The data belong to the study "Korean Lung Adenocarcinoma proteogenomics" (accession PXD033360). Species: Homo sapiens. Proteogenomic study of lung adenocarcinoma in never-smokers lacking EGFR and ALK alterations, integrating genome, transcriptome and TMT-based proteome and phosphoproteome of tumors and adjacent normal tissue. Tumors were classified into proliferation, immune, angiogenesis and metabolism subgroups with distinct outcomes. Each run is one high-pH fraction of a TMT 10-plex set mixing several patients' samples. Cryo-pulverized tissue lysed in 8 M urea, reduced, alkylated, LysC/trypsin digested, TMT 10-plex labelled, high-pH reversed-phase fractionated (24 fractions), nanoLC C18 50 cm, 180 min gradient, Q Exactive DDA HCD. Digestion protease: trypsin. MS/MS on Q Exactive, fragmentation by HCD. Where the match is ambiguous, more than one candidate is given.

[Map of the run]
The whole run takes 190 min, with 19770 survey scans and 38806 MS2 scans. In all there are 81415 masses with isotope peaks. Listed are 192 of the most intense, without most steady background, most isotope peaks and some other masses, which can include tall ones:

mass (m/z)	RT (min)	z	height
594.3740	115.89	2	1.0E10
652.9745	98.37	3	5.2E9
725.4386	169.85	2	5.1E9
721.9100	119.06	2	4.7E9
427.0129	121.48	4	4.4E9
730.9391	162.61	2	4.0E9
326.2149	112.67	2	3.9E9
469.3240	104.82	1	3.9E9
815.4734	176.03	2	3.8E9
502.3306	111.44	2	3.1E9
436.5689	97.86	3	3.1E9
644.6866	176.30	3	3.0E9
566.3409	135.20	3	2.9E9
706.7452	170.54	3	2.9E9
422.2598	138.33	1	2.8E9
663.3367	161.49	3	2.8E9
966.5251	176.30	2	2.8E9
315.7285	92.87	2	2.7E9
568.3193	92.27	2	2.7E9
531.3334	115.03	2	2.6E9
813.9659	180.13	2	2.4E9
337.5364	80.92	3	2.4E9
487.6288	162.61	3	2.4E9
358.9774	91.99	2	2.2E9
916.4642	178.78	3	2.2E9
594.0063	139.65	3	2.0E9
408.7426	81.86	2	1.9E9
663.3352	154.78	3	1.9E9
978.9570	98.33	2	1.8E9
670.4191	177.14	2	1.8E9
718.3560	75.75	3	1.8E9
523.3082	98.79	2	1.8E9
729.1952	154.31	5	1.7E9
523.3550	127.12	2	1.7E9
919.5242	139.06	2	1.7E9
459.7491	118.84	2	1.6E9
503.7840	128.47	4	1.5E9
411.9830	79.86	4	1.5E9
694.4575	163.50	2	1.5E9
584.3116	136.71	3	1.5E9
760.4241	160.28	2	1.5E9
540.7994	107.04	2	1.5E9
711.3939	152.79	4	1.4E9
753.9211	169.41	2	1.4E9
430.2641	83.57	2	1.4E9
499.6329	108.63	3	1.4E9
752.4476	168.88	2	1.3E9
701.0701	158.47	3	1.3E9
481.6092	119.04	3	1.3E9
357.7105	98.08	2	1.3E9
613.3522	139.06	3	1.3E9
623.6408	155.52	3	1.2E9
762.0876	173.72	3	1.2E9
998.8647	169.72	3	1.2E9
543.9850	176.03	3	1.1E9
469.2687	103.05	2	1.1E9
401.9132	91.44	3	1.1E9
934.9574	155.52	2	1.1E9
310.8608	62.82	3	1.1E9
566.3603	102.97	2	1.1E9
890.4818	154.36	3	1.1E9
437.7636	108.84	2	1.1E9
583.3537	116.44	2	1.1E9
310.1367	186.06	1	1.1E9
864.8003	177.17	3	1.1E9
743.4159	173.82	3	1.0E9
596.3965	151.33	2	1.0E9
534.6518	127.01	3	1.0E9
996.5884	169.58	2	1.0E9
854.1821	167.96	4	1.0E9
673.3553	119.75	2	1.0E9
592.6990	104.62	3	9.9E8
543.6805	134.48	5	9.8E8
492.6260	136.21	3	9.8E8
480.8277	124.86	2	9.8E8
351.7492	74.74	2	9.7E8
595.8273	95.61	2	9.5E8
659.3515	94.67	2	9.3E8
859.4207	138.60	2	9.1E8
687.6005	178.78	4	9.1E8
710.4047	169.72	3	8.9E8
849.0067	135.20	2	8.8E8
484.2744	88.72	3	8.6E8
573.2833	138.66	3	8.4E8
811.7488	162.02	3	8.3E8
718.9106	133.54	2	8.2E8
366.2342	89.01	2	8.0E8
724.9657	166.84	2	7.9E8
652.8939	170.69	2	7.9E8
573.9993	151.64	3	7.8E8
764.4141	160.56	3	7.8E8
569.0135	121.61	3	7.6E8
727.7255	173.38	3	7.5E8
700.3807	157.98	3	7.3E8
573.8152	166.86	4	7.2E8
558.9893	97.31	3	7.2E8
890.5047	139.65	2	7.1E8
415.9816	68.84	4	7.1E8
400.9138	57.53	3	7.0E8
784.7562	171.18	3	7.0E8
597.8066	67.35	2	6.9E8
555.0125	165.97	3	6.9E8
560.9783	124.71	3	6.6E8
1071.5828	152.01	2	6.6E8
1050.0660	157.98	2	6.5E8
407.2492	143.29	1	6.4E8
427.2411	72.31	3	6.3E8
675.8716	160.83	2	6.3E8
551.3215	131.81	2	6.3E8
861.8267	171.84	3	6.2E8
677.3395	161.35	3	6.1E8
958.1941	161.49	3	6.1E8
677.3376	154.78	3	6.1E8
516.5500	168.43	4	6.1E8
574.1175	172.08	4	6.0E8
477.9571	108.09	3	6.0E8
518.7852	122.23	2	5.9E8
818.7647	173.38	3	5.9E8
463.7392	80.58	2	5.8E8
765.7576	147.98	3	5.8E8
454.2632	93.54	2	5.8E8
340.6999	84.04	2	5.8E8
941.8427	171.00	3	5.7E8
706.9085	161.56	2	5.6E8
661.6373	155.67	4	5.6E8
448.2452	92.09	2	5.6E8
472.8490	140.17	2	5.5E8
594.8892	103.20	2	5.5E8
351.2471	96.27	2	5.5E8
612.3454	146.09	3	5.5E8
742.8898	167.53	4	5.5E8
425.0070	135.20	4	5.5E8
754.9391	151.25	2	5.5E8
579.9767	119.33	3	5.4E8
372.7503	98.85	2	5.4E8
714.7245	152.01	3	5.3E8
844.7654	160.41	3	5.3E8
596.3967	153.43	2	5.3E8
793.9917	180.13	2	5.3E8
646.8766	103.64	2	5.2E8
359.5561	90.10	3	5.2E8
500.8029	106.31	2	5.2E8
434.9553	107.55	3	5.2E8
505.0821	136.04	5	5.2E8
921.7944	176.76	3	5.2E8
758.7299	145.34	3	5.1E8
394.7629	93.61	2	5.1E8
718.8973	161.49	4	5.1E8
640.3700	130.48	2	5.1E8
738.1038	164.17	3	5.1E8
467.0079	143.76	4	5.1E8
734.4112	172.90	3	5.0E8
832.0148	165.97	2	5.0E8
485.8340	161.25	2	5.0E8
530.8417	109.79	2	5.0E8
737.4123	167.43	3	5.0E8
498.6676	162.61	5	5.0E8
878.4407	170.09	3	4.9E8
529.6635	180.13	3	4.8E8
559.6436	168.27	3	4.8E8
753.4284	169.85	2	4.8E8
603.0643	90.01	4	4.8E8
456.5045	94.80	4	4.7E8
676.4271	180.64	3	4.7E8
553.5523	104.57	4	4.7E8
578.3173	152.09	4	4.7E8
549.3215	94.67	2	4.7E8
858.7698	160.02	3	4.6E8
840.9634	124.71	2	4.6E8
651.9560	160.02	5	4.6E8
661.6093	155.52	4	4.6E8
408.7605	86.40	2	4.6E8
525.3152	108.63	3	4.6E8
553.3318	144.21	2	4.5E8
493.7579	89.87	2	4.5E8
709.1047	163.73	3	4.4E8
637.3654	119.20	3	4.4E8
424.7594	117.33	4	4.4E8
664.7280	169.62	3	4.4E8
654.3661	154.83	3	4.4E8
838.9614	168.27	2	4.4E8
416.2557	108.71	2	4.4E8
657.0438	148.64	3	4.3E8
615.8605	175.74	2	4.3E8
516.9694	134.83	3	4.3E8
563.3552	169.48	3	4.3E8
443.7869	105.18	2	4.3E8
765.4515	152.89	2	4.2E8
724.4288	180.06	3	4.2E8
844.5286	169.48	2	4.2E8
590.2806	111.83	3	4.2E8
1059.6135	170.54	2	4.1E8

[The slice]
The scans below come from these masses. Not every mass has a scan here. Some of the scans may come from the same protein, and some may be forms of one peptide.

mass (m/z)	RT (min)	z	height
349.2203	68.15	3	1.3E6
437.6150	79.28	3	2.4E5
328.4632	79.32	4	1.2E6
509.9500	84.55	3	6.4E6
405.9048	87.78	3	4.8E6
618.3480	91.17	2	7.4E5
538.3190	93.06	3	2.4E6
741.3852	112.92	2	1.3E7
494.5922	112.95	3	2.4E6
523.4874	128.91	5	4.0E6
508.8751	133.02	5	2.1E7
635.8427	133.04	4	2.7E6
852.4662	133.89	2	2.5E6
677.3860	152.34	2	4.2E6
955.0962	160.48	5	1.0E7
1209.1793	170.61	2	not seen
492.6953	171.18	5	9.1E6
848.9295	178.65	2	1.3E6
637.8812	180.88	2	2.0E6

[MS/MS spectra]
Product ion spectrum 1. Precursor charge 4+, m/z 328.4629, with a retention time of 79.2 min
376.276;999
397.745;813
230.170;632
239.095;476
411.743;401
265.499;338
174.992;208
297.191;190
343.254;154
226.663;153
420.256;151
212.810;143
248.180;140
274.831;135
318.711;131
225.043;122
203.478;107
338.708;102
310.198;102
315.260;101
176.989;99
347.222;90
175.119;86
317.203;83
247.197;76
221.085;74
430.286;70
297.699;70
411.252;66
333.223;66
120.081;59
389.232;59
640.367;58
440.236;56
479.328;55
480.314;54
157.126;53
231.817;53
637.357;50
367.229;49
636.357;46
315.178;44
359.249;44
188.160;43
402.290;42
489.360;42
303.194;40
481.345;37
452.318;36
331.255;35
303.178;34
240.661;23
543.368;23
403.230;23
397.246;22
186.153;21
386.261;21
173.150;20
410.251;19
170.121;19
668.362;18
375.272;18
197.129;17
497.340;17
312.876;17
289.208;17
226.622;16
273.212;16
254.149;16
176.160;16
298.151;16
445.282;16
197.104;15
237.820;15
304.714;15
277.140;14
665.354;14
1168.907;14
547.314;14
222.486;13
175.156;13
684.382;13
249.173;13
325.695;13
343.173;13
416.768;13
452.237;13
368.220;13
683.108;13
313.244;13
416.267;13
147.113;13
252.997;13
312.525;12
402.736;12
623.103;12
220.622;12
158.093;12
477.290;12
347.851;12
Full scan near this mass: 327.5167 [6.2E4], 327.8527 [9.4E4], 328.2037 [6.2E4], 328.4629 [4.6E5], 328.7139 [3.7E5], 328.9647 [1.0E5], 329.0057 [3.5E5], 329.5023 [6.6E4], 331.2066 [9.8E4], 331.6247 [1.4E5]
Fragment matches: b3³⁺ = 212.81, intact tag = 230.17, b4³⁺ = 231.82, b2²⁺ = 240.66, b5³⁺ = 274.83, b3-NH3²⁺ = 310.20, b6³⁺ = 312.53, a1 = 315.26, b3²⁺ = 318.71, b4-NH3²⁺ = 338.71, int(RGE) = 343.17, b1 = 343.25, b4²⁺ = 347.22, y1-NH3 = 359.25, y1 = 376.28, b5-H2O²⁺ = 402.74, b5-NH3²⁺ = 403.23, b5²⁺ = 411.74, y5²⁺ = 416.27, y5²⁺ isotope = 416.77, a2 = 452.32, b2 = 480.31, y2 = 489.36
Putative peptide: [TMT6plex]-LHRGEIK[TMT6plex]
Probability correct: 0.95

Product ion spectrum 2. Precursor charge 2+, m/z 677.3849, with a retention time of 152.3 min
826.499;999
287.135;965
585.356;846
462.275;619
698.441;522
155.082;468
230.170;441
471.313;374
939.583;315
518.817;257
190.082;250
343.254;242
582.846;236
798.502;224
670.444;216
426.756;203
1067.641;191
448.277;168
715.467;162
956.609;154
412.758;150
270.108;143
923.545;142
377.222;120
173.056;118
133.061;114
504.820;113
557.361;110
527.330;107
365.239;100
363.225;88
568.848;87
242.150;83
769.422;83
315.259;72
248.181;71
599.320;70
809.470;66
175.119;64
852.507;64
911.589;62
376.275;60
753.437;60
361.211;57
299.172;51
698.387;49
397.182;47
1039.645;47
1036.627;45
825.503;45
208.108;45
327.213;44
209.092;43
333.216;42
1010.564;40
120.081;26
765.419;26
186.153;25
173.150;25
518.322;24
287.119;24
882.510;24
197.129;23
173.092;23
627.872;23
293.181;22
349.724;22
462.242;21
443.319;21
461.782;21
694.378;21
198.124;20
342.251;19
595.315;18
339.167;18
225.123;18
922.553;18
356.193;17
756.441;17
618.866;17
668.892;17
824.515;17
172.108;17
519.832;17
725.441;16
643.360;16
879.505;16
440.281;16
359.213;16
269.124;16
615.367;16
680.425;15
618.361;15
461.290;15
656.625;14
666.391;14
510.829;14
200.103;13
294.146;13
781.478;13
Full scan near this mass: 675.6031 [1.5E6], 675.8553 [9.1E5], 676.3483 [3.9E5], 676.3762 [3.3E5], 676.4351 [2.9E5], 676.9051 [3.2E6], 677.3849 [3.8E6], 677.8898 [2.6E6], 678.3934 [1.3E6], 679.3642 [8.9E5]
Fragment matches: y1 = 133.06, int(PG) = 155.08, y2-NH3 = 173.06, y2 = 190.08, intact tag = 230.17, int(LQ) = 242.15, y3-H2O = 269.12, y3-NH3 = 270.11, y3 = 287.14, a1 = 315.26, b1 = 343.25, int(QNL) = 356.19, y4-H2O = 397.18, a2 = 443.32, b2 = 471.31, a3 = 557.36, b3 = 585.36, a4 = 670.44, b4-H2O = 680.43, b4 = 698.44, y7 = 769.42, a5 = 798.50, b5-NH3 = 809.47, b5 = 826.50, a6 = 911.59, b6-NH3 = 922.55, b6 = 939.58, a7 = 1039.65, b7 = 1067.64
Putative peptide: [TMT6plex]-LQNLQLQPGN
Probability correct: 0.99

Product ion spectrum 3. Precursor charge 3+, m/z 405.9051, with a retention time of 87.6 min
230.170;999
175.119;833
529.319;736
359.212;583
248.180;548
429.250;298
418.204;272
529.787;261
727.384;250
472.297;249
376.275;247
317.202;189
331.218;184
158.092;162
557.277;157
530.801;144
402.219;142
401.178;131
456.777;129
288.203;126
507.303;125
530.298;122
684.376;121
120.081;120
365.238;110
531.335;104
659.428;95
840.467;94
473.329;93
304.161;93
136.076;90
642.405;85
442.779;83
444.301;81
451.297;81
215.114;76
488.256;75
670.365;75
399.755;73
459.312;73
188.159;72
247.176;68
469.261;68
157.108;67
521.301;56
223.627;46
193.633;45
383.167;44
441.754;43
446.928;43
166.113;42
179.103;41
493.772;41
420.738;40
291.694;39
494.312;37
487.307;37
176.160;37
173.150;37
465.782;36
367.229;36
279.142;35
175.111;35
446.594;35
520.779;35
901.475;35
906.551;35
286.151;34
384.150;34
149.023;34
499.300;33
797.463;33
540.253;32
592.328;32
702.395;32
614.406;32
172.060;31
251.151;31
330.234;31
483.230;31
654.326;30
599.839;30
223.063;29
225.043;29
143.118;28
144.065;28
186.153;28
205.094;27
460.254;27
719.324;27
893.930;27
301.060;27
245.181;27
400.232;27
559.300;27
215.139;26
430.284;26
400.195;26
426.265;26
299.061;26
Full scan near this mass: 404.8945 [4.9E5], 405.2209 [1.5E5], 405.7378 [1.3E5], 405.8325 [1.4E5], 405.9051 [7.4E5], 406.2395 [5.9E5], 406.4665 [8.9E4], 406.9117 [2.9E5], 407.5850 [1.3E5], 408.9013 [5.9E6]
Fragment matches: y1-H2O = 157.11, y1-NH3 = 158.09, y1 = 175.12, intact tag = 230.17, y4-NH3²⁺ = 279.14, y2-H2O = 286.15, y2 = 304.16, a1 = 331.22, b1 = 359.21, b5²⁺ = 399.76, y3-H2O = 400.20, p-NH3³⁺ = 400.23, y3-NH3 = 401.18, y3 = 418.20, y7-NH3²⁺ = 420.74, y7²⁺ = 429.25, a2 = 444.30, b6²⁺ = 456.78, b2 = 472.30, b7²⁺ = 521.30, b3 = 529.32, y4-NH3 = 557.28, a4 = 614.41, b4 = 642.41, y5-NH3 = 670.37, y6-NH3 = 727.38, y7-NH3 = 840.47
Putative peptide: [TMT6plex]-ELGLRNER
Probability correct: 0.98

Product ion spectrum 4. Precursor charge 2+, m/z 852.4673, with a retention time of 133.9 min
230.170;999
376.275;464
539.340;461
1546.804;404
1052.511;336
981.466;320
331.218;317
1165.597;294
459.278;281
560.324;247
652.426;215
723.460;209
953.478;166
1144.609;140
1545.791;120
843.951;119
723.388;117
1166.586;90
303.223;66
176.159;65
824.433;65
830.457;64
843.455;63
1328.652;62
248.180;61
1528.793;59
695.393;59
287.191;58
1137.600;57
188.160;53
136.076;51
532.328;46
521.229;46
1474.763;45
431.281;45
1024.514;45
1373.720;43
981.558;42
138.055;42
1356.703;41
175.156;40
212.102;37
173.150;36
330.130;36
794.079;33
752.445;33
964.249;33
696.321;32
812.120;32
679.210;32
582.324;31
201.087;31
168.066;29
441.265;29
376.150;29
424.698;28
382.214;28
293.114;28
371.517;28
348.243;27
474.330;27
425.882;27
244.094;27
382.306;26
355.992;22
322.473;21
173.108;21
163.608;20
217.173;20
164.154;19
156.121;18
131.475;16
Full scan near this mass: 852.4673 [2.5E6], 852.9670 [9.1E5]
Fragment matches: imm. Y = 136.08, int(EA) = 201.09, intact tag = 230.17, int(YE) = 293.11, a1 = 303.22, int(EEA) = 330.13, b1 = 331.22, y1 = 376.28, a2 = 431.28, b2-H2O = 441.27, b2 = 459.28, a3 = 532.33, y2 = 539.34, b3 = 560.32, y3 = 652.43, a4 = 695.39, b4 = 723.39, y4 = 723.46, p-H2O²⁺ = 843.46, p-NH3²⁺ = 843.95, a6 = 953.48, b6 = 981.47, a7 = 1024.51, b7 = 1052.51, a8 = 1137.60, y7 = 1144.61, b8 = 1165.60, b9 = 1328.65, y9-NH3 = 1356.70, y9 = 1373.72
Putative peptide: [TMT6plex]-TQTYEEALYK[TMT6plex]
Probability correct: 0.99

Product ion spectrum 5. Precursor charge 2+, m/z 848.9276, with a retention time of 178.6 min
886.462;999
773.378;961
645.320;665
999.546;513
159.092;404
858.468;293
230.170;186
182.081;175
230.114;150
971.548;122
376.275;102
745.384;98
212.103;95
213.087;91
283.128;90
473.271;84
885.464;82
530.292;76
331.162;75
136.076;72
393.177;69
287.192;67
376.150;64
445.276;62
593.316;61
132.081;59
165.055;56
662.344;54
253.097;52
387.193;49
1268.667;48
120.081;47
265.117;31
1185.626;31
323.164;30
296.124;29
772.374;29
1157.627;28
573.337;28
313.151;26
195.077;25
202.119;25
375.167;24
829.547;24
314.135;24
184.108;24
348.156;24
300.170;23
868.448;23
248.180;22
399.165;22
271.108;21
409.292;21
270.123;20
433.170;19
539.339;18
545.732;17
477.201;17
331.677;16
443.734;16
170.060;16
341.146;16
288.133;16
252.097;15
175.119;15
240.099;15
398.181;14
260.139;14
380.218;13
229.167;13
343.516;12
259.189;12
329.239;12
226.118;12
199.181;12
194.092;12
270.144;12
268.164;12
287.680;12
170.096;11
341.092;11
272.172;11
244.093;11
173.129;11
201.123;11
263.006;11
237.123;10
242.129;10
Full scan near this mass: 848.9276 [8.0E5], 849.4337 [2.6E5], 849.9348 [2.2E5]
Fragment matches: imm. Y = 136.08, imm. W = 159.09, y1 = 182.08, int(TQ-CO) = 202.12, int(TQ-H2O) = 212.10, int(TQ) = 230.11, intact tag = 230.17, int(DQ) = 244.09, int(WT-CO) = 260.14, y2-H2O = 265.12, int(WT-H2O) = 270.12, y2 = 283.13, b1 = 287.19, int(WT) = 288.13, int(IW) = 300.17, int(TQT-H2O) = 313.15, int(TQT) = 331.16, y3-H2O = 393.18, a2 = 445.28, b2 = 473.27, b3 = 530.29, b4 = 645.32, a5 = 745.38, b5 = 773.38, a6 = 858.47, b6-H2O = 868.45, b6 = 886.46, a7 = 971.55, b7 = 999.55, a8 = 1157.63, b8 = 1185.63, b9-H2O = 1268.67
Putative peptide: [TMT6plex]-GWGDQLIWTQTY
Probability correct: 0.99

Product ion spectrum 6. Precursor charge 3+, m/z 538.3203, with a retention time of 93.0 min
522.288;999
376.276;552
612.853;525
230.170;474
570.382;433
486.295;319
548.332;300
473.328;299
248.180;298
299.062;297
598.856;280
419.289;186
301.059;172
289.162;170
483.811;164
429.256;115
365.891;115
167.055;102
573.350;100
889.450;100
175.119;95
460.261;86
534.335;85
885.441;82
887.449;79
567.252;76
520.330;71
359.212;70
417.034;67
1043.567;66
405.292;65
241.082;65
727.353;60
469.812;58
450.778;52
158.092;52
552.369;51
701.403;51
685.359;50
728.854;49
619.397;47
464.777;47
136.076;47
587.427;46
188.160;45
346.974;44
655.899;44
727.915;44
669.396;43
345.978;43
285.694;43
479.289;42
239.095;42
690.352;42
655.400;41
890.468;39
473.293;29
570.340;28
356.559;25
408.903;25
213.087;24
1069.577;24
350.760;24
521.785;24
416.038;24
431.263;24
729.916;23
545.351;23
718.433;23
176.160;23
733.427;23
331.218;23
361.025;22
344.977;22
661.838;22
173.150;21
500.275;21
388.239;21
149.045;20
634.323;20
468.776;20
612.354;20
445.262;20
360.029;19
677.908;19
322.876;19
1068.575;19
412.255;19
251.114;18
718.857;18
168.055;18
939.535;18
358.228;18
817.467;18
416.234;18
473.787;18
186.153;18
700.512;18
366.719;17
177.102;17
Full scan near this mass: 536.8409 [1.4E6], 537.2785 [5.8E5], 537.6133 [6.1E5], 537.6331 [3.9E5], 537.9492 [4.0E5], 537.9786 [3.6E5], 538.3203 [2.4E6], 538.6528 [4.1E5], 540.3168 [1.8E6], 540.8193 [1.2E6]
Fragment matches: intact tag = 230.17, y3²⁺ = 285.69, a1 = 331.22, b1 = 359.21, y1 = 376.28, b5²⁺ = 429.26, b2 = 460.26, b6²⁺ = 464.78, y2 = 473.33, b7²⁺ = 522.29, a3 = 545.35, y3-H2O = 552.37, y3 = 570.38, b3 = 573.35, b4 = 701.40, b7 = 1043.57
Putative peptide: [TMT6plex]-ETLQRADPPK[TMT6plex]
Probability correct: 0.99

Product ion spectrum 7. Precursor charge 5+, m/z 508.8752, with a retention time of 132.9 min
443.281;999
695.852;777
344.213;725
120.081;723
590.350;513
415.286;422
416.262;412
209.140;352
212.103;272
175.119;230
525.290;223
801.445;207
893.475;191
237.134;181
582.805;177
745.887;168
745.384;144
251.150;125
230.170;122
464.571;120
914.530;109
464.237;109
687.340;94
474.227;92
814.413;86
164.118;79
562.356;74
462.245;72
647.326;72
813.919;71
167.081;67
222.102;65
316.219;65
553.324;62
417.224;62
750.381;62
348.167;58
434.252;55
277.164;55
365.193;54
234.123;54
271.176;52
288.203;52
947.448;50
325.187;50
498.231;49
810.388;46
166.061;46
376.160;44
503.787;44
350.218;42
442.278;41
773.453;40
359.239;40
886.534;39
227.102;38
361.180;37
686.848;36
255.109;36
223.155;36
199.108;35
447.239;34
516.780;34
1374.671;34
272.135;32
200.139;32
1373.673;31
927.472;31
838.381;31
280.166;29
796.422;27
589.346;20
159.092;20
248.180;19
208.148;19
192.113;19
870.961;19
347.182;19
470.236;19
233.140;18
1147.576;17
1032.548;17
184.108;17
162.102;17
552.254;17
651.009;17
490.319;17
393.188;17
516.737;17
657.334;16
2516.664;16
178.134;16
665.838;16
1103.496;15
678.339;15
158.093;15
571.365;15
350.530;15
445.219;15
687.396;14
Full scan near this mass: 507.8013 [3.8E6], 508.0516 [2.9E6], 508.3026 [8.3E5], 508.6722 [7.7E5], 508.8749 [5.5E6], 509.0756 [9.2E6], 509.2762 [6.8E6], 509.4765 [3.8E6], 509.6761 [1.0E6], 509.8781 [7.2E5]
Fragment matches: imm. F = 120.08, y1-NH3 = 158.09, imm. W = 159.09, y1 = 175.12, int(PN-CO) = 184.11, int(PE-CO) = 199.11, int(HV-CO) = 209.14, int(PN) = 212.10, int(LH-CO) = 223.16, int(PE) = 227.10, intact tag = 230.17, int(HV) = 237.13, int(LH) = 251.15, y2-NH3 = 271.18, int(DR) = 272.14, y5²⁺ = 277.16, y2 = 288.20, a1 = 316.22, int(PNL) = 325.19, b1 = 344.21, int(LHV) = 350.22, y9³⁺ = 350.53, y3 = 359.24, int(NLH) = 365.19, a2 = 415.29, y4 = 416.26, b2 = 443.28, y8²⁺ = 447.24, int(PNLH) = 462.25, y12³⁺ = 464.24, y12³⁺ isotope = 464.57, int(PEDR) = 498.23, y9-NH3²⁺ = 516.78, y9²⁺ = 525.29, y5 = 553.32, a3 = 562.36, y10²⁺ = 582.81, b3 = 590.35, y11²⁺ = 647.33, y17³⁺ = 651.01, y12-H2O²⁺ = 686.85, y12-NH3²⁺ = 687.34, b4 = 687.40, y12²⁺ = 695.85, y13²⁺ = 745.38, y13²⁺ isotope = 745.89, a5 = 773.45, y7 = 796.42, b5 = 801.45, y14²⁺ = 813.92, a6 = 886.53, y8 = 893.48, b6 = 914.53, y16²⁺ = 927.47, y9-NH3 = 1032.55, y10-NH3 = 1147.58, y12-NH3 = 1373.67, y12-NH3 isotope = 1374.67
Putative peptide: [TMT6plex]-NVFPNLHVPEDRPGWHGAIR
Probability correct: 0.99

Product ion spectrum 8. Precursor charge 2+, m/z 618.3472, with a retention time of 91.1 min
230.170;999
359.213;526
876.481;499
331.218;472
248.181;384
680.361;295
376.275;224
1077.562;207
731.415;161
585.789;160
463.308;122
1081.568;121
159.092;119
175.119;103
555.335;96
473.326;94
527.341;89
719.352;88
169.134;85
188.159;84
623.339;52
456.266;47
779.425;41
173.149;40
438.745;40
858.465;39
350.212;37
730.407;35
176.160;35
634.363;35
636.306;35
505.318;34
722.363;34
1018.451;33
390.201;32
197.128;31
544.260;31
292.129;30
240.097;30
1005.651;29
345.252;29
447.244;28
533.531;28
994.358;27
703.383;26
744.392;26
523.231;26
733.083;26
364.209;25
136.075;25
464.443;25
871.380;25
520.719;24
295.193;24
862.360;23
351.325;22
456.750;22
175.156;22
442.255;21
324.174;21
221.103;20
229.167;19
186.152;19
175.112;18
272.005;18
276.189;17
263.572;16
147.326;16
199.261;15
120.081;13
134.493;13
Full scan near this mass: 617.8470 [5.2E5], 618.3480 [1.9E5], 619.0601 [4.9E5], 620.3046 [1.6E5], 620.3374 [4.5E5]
Fragment matches: int(PV-CO) = 169.13, int(PV) = 197.13, intact tag = 230.17, a1 = 331.22, b1 = 359.21, y1 = 376.28, y6²⁺ = 438.75, b2 = 456.27, y2 = 463.31, a3 = 527.34, b3 = 555.34, y3 = 623.34, y4 = 680.36, y5 = 779.43, y6-H2O = 858.47, y6 = 876.48
Putative peptide: [TMT6plex]-EPVGC[Carbamidomethyl]SK[TMT6plex] at M+1
Probability correct: 0.99

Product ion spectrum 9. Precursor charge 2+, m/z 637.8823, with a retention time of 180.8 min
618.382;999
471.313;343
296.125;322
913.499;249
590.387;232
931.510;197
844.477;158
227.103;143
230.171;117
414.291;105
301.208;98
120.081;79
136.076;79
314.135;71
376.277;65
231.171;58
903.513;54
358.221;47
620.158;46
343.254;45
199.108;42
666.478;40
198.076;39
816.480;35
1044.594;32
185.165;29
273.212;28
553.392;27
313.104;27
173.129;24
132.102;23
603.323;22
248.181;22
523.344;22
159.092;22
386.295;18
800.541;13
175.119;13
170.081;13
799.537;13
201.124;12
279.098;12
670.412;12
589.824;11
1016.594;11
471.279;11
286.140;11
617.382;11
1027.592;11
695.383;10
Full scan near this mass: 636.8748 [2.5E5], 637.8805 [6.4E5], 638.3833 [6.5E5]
Fragment matches: imm. F = 120.08, y1 = 132.10, int(SL-CO) = 173.13, int(PE-CO) = 199.11, int(SL) = 201.12, int(PE) = 227.10, intact tag = 230.17, y2 = 231.17, a1 = 273.21, int(PES-H2O) = 296.13, b1 = 301.21, int(PES) = 314.14, a2 = 386.30, b2 = 414.29, b3 = 471.31, a4 = 590.39, b4 = 618.38, a6 = 816.48, b6 = 844.48, a7 = 903.51, b7-H2O = 913.50, b7 = 931.51, a8 = 1016.59, b8 = 1044.59
Putative peptide: [TMT6plex]-ALGFPESLVI
Probability correct: 0.99

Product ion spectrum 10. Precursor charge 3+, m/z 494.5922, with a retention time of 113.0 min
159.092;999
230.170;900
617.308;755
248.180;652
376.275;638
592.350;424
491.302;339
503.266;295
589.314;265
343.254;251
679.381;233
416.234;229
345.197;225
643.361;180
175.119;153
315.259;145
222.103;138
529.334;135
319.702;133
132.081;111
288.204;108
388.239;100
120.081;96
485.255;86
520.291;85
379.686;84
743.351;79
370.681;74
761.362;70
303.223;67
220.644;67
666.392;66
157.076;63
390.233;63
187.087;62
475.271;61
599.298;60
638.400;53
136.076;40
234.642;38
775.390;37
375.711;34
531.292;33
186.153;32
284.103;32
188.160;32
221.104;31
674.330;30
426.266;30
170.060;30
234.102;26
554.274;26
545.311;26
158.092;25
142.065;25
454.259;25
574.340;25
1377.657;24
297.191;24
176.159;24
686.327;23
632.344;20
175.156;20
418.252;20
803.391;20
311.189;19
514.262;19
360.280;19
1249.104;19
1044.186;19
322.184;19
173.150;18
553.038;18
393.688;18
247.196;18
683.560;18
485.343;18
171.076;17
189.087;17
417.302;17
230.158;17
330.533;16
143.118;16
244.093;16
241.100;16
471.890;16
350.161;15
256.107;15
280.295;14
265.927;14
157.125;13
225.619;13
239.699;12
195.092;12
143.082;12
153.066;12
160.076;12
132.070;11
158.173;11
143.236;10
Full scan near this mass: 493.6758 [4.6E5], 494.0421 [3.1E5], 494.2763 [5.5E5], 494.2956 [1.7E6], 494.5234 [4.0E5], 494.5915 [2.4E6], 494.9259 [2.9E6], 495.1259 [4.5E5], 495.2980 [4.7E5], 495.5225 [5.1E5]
Fragment matches: imm. W = 159.09, int(ST-H2O) = 171.08, int(ST) = 189.09, intact tag = 230.17, b1 = 345.20, y1 = 376.28, a2 = 388.24, b2 = 416.23, a3 = 475.27, b3-H2O = 485.26, y2 = 491.30, b3 = 503.27, y3-H2O = 574.34, a4 = 589.31, y3 = 592.35, b4-H2O = 599.30, b4 = 617.31, y4 = 679.38, a5 = 775.39, b5 = 803.39
Putative peptide: [TMT6plex]-DASNWSTDK[TMT6plex]
Probability correct: 0.99

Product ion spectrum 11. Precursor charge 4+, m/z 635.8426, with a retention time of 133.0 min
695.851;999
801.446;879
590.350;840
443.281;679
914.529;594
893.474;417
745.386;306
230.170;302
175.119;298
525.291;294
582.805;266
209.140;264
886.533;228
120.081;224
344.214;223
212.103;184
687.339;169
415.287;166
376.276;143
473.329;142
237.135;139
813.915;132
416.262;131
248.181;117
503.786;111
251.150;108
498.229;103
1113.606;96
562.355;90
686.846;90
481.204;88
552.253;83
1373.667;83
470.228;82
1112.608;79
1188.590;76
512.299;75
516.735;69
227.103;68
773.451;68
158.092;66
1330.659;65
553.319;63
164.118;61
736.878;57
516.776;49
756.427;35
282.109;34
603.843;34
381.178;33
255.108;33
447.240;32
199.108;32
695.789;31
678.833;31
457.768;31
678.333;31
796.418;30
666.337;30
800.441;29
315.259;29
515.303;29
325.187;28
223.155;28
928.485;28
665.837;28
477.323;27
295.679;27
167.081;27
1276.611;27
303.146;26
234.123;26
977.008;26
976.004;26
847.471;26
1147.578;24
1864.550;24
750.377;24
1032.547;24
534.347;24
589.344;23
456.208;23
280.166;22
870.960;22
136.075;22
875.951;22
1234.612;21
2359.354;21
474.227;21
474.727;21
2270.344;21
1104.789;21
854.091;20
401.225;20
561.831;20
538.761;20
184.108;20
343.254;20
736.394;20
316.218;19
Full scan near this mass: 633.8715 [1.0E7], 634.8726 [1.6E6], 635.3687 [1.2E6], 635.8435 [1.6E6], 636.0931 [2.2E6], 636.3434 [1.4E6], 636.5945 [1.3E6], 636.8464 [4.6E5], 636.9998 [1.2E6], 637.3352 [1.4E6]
The same neutral mass as scan 7, at another charge and at about the same time. Shared peaks include scan 7's y7, y8, y8²⁺, y9²⁺, y10²⁺, y12²⁺, y13²⁺ and y14²⁺.
Fragment matches: imm. F = 120.08, y1-NH3 = 158.09, y1 = 175.12, int(PN-CO) = 184.11, int(PE-CO) = 199.11, int(HV-CO) = 209.14, int(PN) = 212.10, int(LH-CO) = 223.16, int(PE) = 227.10, intact tag = 230.17, int(HV) = 237.14, int(LH) = 251.15, a1 = 316.22, int(PNL) = 325.19, b1 = 344.21, a2 = 415.29, y4 = 416.26, b2 = 443.28, y8²⁺ = 447.24, int(PEDR) = 498.23, y9-NH3²⁺ = 516.78, y9²⁺ = 525.29, y5 = 553.32, a3 = 562.36, y10²⁺ = 582.81, b3 = 590.35, y12-H2O²⁺ = 686.85, y12-NH3²⁺ = 687.34, y12²⁺ = 695.85, y13-NH3²⁺ = 736.88, y13²⁺ = 745.39, a5 = 773.45, y7 = 796.42, b5 = 801.45, y14²⁺ = 813.92, a6 = 886.53, y8 = 893.47, b6 = 914.53, y17²⁺ = 976.00, y9-NH3 = 1032.55, y10-NH3 = 1147.58, y11-NH3 = 1276.61, y12-NH3 = 1373.67
Putative peptide: [TMT6plex]-NVFPNLHVPEDRPGWHGAIR
Probability correct: 0.99

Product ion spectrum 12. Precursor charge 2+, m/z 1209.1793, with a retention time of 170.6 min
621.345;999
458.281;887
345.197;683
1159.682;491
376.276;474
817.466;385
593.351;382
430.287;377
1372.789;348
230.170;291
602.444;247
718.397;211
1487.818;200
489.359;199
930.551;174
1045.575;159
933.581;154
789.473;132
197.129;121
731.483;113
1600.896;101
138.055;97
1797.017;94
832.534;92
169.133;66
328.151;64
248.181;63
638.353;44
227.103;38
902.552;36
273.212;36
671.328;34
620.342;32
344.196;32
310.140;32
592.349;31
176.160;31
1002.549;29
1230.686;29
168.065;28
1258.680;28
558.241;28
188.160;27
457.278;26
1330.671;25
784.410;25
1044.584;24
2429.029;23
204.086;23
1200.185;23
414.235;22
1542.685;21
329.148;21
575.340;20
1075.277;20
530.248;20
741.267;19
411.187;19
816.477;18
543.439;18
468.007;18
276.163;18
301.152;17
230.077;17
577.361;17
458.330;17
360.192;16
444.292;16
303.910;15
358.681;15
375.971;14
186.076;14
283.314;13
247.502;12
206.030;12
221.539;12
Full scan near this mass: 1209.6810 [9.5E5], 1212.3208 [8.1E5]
Fragment matches: int(PV-CO) = 169.13, int(PV) = 197.13, int(PE) = 227.10, int(N[Deamidated]GG) = 230.08, intact tag = 230.17, int(PET-H2O) = 310.14, int(PET) = 328.15, int(N[Deamidated]GGV) = 329.15, b1 = 345.20, int(YPV) = 360.19, y1 = 376.28, a2 = 430.29, b2 = 458.28, y2 = 489.36, int(PETTE) = 558.24, a3 = 593.35, y3 = 602.44, b3 = 621.35, int(PETTEL) = 671.33, b4 = 718.40, y4 = 731.48, a5 = 789.47, b5 = 817.47, y5 = 832.53, a6 = 902.55, b6 = 930.55, y6 = 933.58, b7 = 1045.58, y8 = 1159.68, p-H2O²⁺ = 1200.19, a10 = 1230.69, b10 = 1258.68, y11 = 1372.79, y12 = 1487.82, y13 = 1600.90, y15 = 1797.02
Putative peptide: [TMT6plex]-DLYPVIN[Deamidated]GGVPETTELLK[TMT6plex]
Probability correct: 0.99

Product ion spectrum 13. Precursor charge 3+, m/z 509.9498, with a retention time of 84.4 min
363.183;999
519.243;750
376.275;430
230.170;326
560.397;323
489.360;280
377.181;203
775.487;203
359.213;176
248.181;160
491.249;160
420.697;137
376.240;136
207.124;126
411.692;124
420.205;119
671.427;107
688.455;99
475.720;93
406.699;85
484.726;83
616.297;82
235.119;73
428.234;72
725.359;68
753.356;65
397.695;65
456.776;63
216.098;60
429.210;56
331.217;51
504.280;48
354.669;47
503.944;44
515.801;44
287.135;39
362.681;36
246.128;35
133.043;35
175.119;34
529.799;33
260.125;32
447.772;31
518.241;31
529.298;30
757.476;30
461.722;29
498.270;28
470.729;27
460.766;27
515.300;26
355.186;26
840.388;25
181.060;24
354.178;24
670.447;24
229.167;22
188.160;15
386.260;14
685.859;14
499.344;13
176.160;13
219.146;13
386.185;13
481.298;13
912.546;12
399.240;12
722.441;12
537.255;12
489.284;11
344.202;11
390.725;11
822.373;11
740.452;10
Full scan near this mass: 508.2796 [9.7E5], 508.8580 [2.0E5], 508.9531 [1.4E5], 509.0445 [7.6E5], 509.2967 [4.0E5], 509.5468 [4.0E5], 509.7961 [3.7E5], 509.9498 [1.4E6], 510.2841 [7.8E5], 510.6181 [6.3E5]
Fragment matches: imm. C(cam) = 133.04, int(PH-CO) = 207.12, int(SQ) = 216.10, intact tag = 230.17, int(PH) = 235.12, int(SQA) = 287.14, a1 = 331.22, b1 = 359.21, y1 = 376.28, b4²⁺ = 377.18, b5-H2O²⁺ = 411.69, b5²⁺ = 420.70, y6-H2O²⁺ = 447.77, y6²⁺ = 456.78, b6-H2O²⁺ = 475.72, b6²⁺ = 484.73, y2 = 489.36, a2 = 491.25, p-H2O³⁺ = 503.94, p-H2O³⁺ isotope = 504.28, b2 = 519.24, y3 = 560.40, b3 = 616.30, y4-H2O = 670.45, y4-NH3 = 671.43, y4 = 688.46, a4 = 725.36, b4 = 753.36, y5-H2O = 757.48, y5 = 775.49, b5-H2O = 822.37, b5 = 840.39, y6 = 912.55
Putative peptide: [TMT6plex]-EC[Carbamidomethyl]PHSQALK[TMT6plex]
Probability correct: 0.99

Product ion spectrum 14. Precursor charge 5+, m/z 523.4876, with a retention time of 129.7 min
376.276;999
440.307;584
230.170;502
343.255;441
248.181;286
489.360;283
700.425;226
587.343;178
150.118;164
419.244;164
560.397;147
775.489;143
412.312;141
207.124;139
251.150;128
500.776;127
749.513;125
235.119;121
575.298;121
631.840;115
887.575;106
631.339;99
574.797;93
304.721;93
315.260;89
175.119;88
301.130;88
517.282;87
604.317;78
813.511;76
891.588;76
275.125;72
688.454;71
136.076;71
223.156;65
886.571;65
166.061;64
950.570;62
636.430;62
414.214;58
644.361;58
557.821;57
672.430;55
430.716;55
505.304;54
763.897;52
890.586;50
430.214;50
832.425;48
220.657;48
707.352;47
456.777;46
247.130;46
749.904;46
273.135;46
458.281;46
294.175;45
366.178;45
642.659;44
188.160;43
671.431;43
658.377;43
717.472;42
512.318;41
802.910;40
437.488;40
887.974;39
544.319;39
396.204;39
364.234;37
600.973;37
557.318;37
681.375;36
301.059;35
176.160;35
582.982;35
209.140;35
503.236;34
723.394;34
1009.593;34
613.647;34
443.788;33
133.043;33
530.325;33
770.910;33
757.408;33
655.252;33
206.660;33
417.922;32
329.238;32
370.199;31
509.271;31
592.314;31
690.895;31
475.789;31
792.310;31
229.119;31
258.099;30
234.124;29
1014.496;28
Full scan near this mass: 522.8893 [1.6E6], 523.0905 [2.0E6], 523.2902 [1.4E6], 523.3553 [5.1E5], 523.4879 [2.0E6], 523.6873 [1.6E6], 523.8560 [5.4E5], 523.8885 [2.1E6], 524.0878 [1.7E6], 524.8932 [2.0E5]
Against scan 13, the neutral mass is about 1085.57 Da heavier. Shared peaks include scan 13's y1, y2, y3, y4, y5 and y6²⁺.
Fragment matches: imm. C(cam) = 133.04, intact tag = 230.17, int(IIH) = 364.23, int(HLD) = 366.18, y1 = 376.28, a2 = 412.31, b2 = 440.31, y6²⁺ = 456.78, b6²⁺ = 475.79, y2 = 489.36, int(HHLD) = 503.24, y7²⁺ = 505.30, b7²⁺ = 544.32, y3 = 560.40, b3 = 587.34, y13³⁺ = 600.97, b13³⁺ = 613.65, b4-CH4SO = 636.43, b14³⁺ = 642.66, b9²⁺ = 658.38, y4-NH3 = 671.43, a4 = 672.43, y4 = 688.45, b4 = 700.43, y10²⁺ = 707.35, b5-CH4SO = 749.51, y11²⁺ = 763.90, y5 = 775.49, b11²⁺ = 802.91, b5 = 813.51, y12²⁺ = 832.43, b6-CH4SO = 886.57, b6 = 950.57, y7 = 1009.59
Putative peptide: [TMT6plex]-PLM[Oxidation]IIHHLDEC[Carbamidomethyl]PHSQALK[TMT6plex]
Probability correct: 0.98

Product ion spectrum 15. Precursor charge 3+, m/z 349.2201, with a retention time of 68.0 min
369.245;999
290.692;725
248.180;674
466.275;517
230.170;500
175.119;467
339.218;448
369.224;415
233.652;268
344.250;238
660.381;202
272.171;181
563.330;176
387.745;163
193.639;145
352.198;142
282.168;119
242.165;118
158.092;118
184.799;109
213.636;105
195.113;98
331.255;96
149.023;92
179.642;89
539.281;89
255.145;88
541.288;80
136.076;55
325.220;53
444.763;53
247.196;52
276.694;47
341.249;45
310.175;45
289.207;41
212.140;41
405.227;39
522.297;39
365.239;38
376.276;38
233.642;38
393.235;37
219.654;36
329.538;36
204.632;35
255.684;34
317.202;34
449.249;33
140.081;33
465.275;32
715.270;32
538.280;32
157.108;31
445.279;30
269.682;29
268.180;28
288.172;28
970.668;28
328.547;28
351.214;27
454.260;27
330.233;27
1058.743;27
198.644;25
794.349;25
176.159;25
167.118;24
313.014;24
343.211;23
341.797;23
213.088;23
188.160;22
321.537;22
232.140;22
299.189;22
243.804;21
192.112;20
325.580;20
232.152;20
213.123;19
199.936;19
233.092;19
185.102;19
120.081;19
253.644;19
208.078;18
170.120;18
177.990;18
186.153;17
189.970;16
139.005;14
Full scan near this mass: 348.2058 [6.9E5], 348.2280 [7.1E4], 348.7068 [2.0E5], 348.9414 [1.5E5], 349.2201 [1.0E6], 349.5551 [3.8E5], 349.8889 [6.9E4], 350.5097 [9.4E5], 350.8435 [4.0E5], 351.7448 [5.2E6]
Fragment matches: y1-H2O = 157.11, y1-NH3 = 158.09, int(PP-CO) = 167.12, y1 = 175.12, b1²⁺ = 193.64, int(PP) = 195.11, intact tag = 230.17, y4²⁺ = 233.64, b2-NH3²⁺ = 233.65, b2²⁺ = 242.17, y2-NH3 = 255.15, y2 = 272.17, y5²⁺ = 282.17, b3²⁺ = 290.69, b4²⁺ = 339.22, y3-H2O = 351.21, y3-NH3 = 352.20, y3 = 369.22, b5²⁺ = 387.75, y4-NH3 = 449.25, y4 = 466.28, y5 = 563.33, y6 = 660.38
Putative peptide: [TMT6plex]-RPPPPPR
Probability correct: 0.99

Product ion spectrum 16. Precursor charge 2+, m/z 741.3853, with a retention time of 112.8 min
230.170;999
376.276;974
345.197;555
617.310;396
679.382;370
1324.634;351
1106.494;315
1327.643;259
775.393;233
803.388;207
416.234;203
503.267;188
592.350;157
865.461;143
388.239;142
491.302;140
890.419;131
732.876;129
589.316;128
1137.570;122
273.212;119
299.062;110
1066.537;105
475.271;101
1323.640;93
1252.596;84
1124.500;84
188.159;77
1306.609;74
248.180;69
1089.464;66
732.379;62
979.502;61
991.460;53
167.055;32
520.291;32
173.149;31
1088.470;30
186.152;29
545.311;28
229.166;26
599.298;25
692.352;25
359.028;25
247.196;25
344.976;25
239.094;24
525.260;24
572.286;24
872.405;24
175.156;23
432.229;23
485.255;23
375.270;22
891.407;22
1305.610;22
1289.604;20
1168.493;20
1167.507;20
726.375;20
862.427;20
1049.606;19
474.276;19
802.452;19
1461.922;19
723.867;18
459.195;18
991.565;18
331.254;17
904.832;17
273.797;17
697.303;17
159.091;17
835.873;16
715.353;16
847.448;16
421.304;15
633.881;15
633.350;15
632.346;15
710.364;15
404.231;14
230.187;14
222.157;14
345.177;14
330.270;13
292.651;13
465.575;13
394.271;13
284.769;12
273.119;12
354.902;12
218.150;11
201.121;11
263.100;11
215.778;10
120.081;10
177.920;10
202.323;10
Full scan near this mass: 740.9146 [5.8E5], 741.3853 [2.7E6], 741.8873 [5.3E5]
Same neutral mass as scan 10, in a different charge state and at about the same time. Recurring here: that scan's b2, b3, b4, b5, y1, y2, y3 and y4.
Fragment matches: imm. W = 159.09, intact tag = 230.17, int(ASN) = 273.12, b1 = 345.20, y1 = 376.28, a2 = 388.24, b2 = 416.23, int(ASNW) = 459.20, y2-NH3 = 474.28, a3 = 475.27, b3-H2O = 485.26, y2 = 491.30, b3 = 503.27, y7-NH3²⁺ = 525.26, a4 = 589.32, y3 = 592.35, b4-H2O = 599.30, b4 = 617.31, y4 = 679.38, p-H2O²⁺ = 732.38, p-NH3²⁺ = 732.88, a5 = 775.39, b5 = 803.39, y5-H2O = 847.45, a6 = 862.43, y5 = 865.46, b6-H2O = 872.41, b6 = 890.42, y6 = 979.50, b7 = 991.46, y7 = 1066.54, b8-NH3 = 1089.46, b8 = 1106.49, y8 = 1137.57
Putative peptide: [TMT6plex]-DASNWSTDK[TMT6plex]
Probability correct: 0.99

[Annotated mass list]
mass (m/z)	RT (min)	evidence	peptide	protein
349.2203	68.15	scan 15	[TMT6plex]-RPPPPPR	NHSL3 (or a close relative)
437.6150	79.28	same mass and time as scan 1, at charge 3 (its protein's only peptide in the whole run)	[TMT6plex]-LHRGEIK[TMT6plex]	RMND1 (rests on one peptide)
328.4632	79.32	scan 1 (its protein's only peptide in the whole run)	[TMT6plex]-LHRGEIK[TMT6plex]	RMND1 (rests on one peptide)
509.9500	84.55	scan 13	[TMT6plex]-EC[Carbamidomethyl]PHSQALK[TMT6plex]	AGR2
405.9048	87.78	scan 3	[TMT6plex]-ELGLRNER	NHSL3 (or a close relative)
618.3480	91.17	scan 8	[TMT6plex]-EPVGC[Carbamidomethyl]SK[TMT6plex] at M+1	NHSL3 (or a close relative)
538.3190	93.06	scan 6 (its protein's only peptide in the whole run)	[TMT6plex]-ETLQRADPPK[TMT6plex]	HLA-F (or a close relative) (rests on one peptide)
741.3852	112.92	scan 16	[TMT6plex]-DASNWSTDK[TMT6plex]	AHSA1
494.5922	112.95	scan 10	[TMT6plex]-DASNWSTDK[TMT6plex]	AHSA1
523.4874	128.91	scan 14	[TMT6plex]-PLM[Oxidation]IIHHLDEC[Carbamidomethyl]PHSQALK[TMT6plex]	AGR2
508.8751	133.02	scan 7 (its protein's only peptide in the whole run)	[TMT6plex]-NVFPNLHVPEDRPGWHGAIR	GALNT4 (rests on one peptide)
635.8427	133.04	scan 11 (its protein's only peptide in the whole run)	[TMT6plex]-NVFPNLHVPEDRPGWHGAIR	GALNT4 (rests on one peptide)
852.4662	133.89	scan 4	[TMT6plex]-TQTYEEALYK[TMT6plex]	AGR2
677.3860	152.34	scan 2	[TMT6plex]-LQNLQLQPGN	SCP2
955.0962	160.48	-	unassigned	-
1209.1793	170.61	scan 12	[TMT6plex]-DLYPVIN[Deamidated]GGVPETTELLK[TMT6plex]	ALDH3A1
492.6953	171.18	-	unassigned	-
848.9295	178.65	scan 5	[TMT6plex]-GWGDQLIWTQTY	AGR2
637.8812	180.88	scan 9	[TMT6plex]-ALGFPESLVI	RAD23A

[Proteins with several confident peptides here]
- Scans 3, 8 and 15: 3 peptides of Isoform 2 of NHS-like protein 3 (NHSL3, Q9P206-2). These scans cover residues 232-239, 496-502 and 859-865 of its 1094 residues. Each could also come from a close relative.
- Scans 4, 5, 13 and 14: 4 peptides of Anterior gradient protein 2 homolog (AGR2, O95994). These scans cover residues 47-64 and 71-88 of its 175 residues.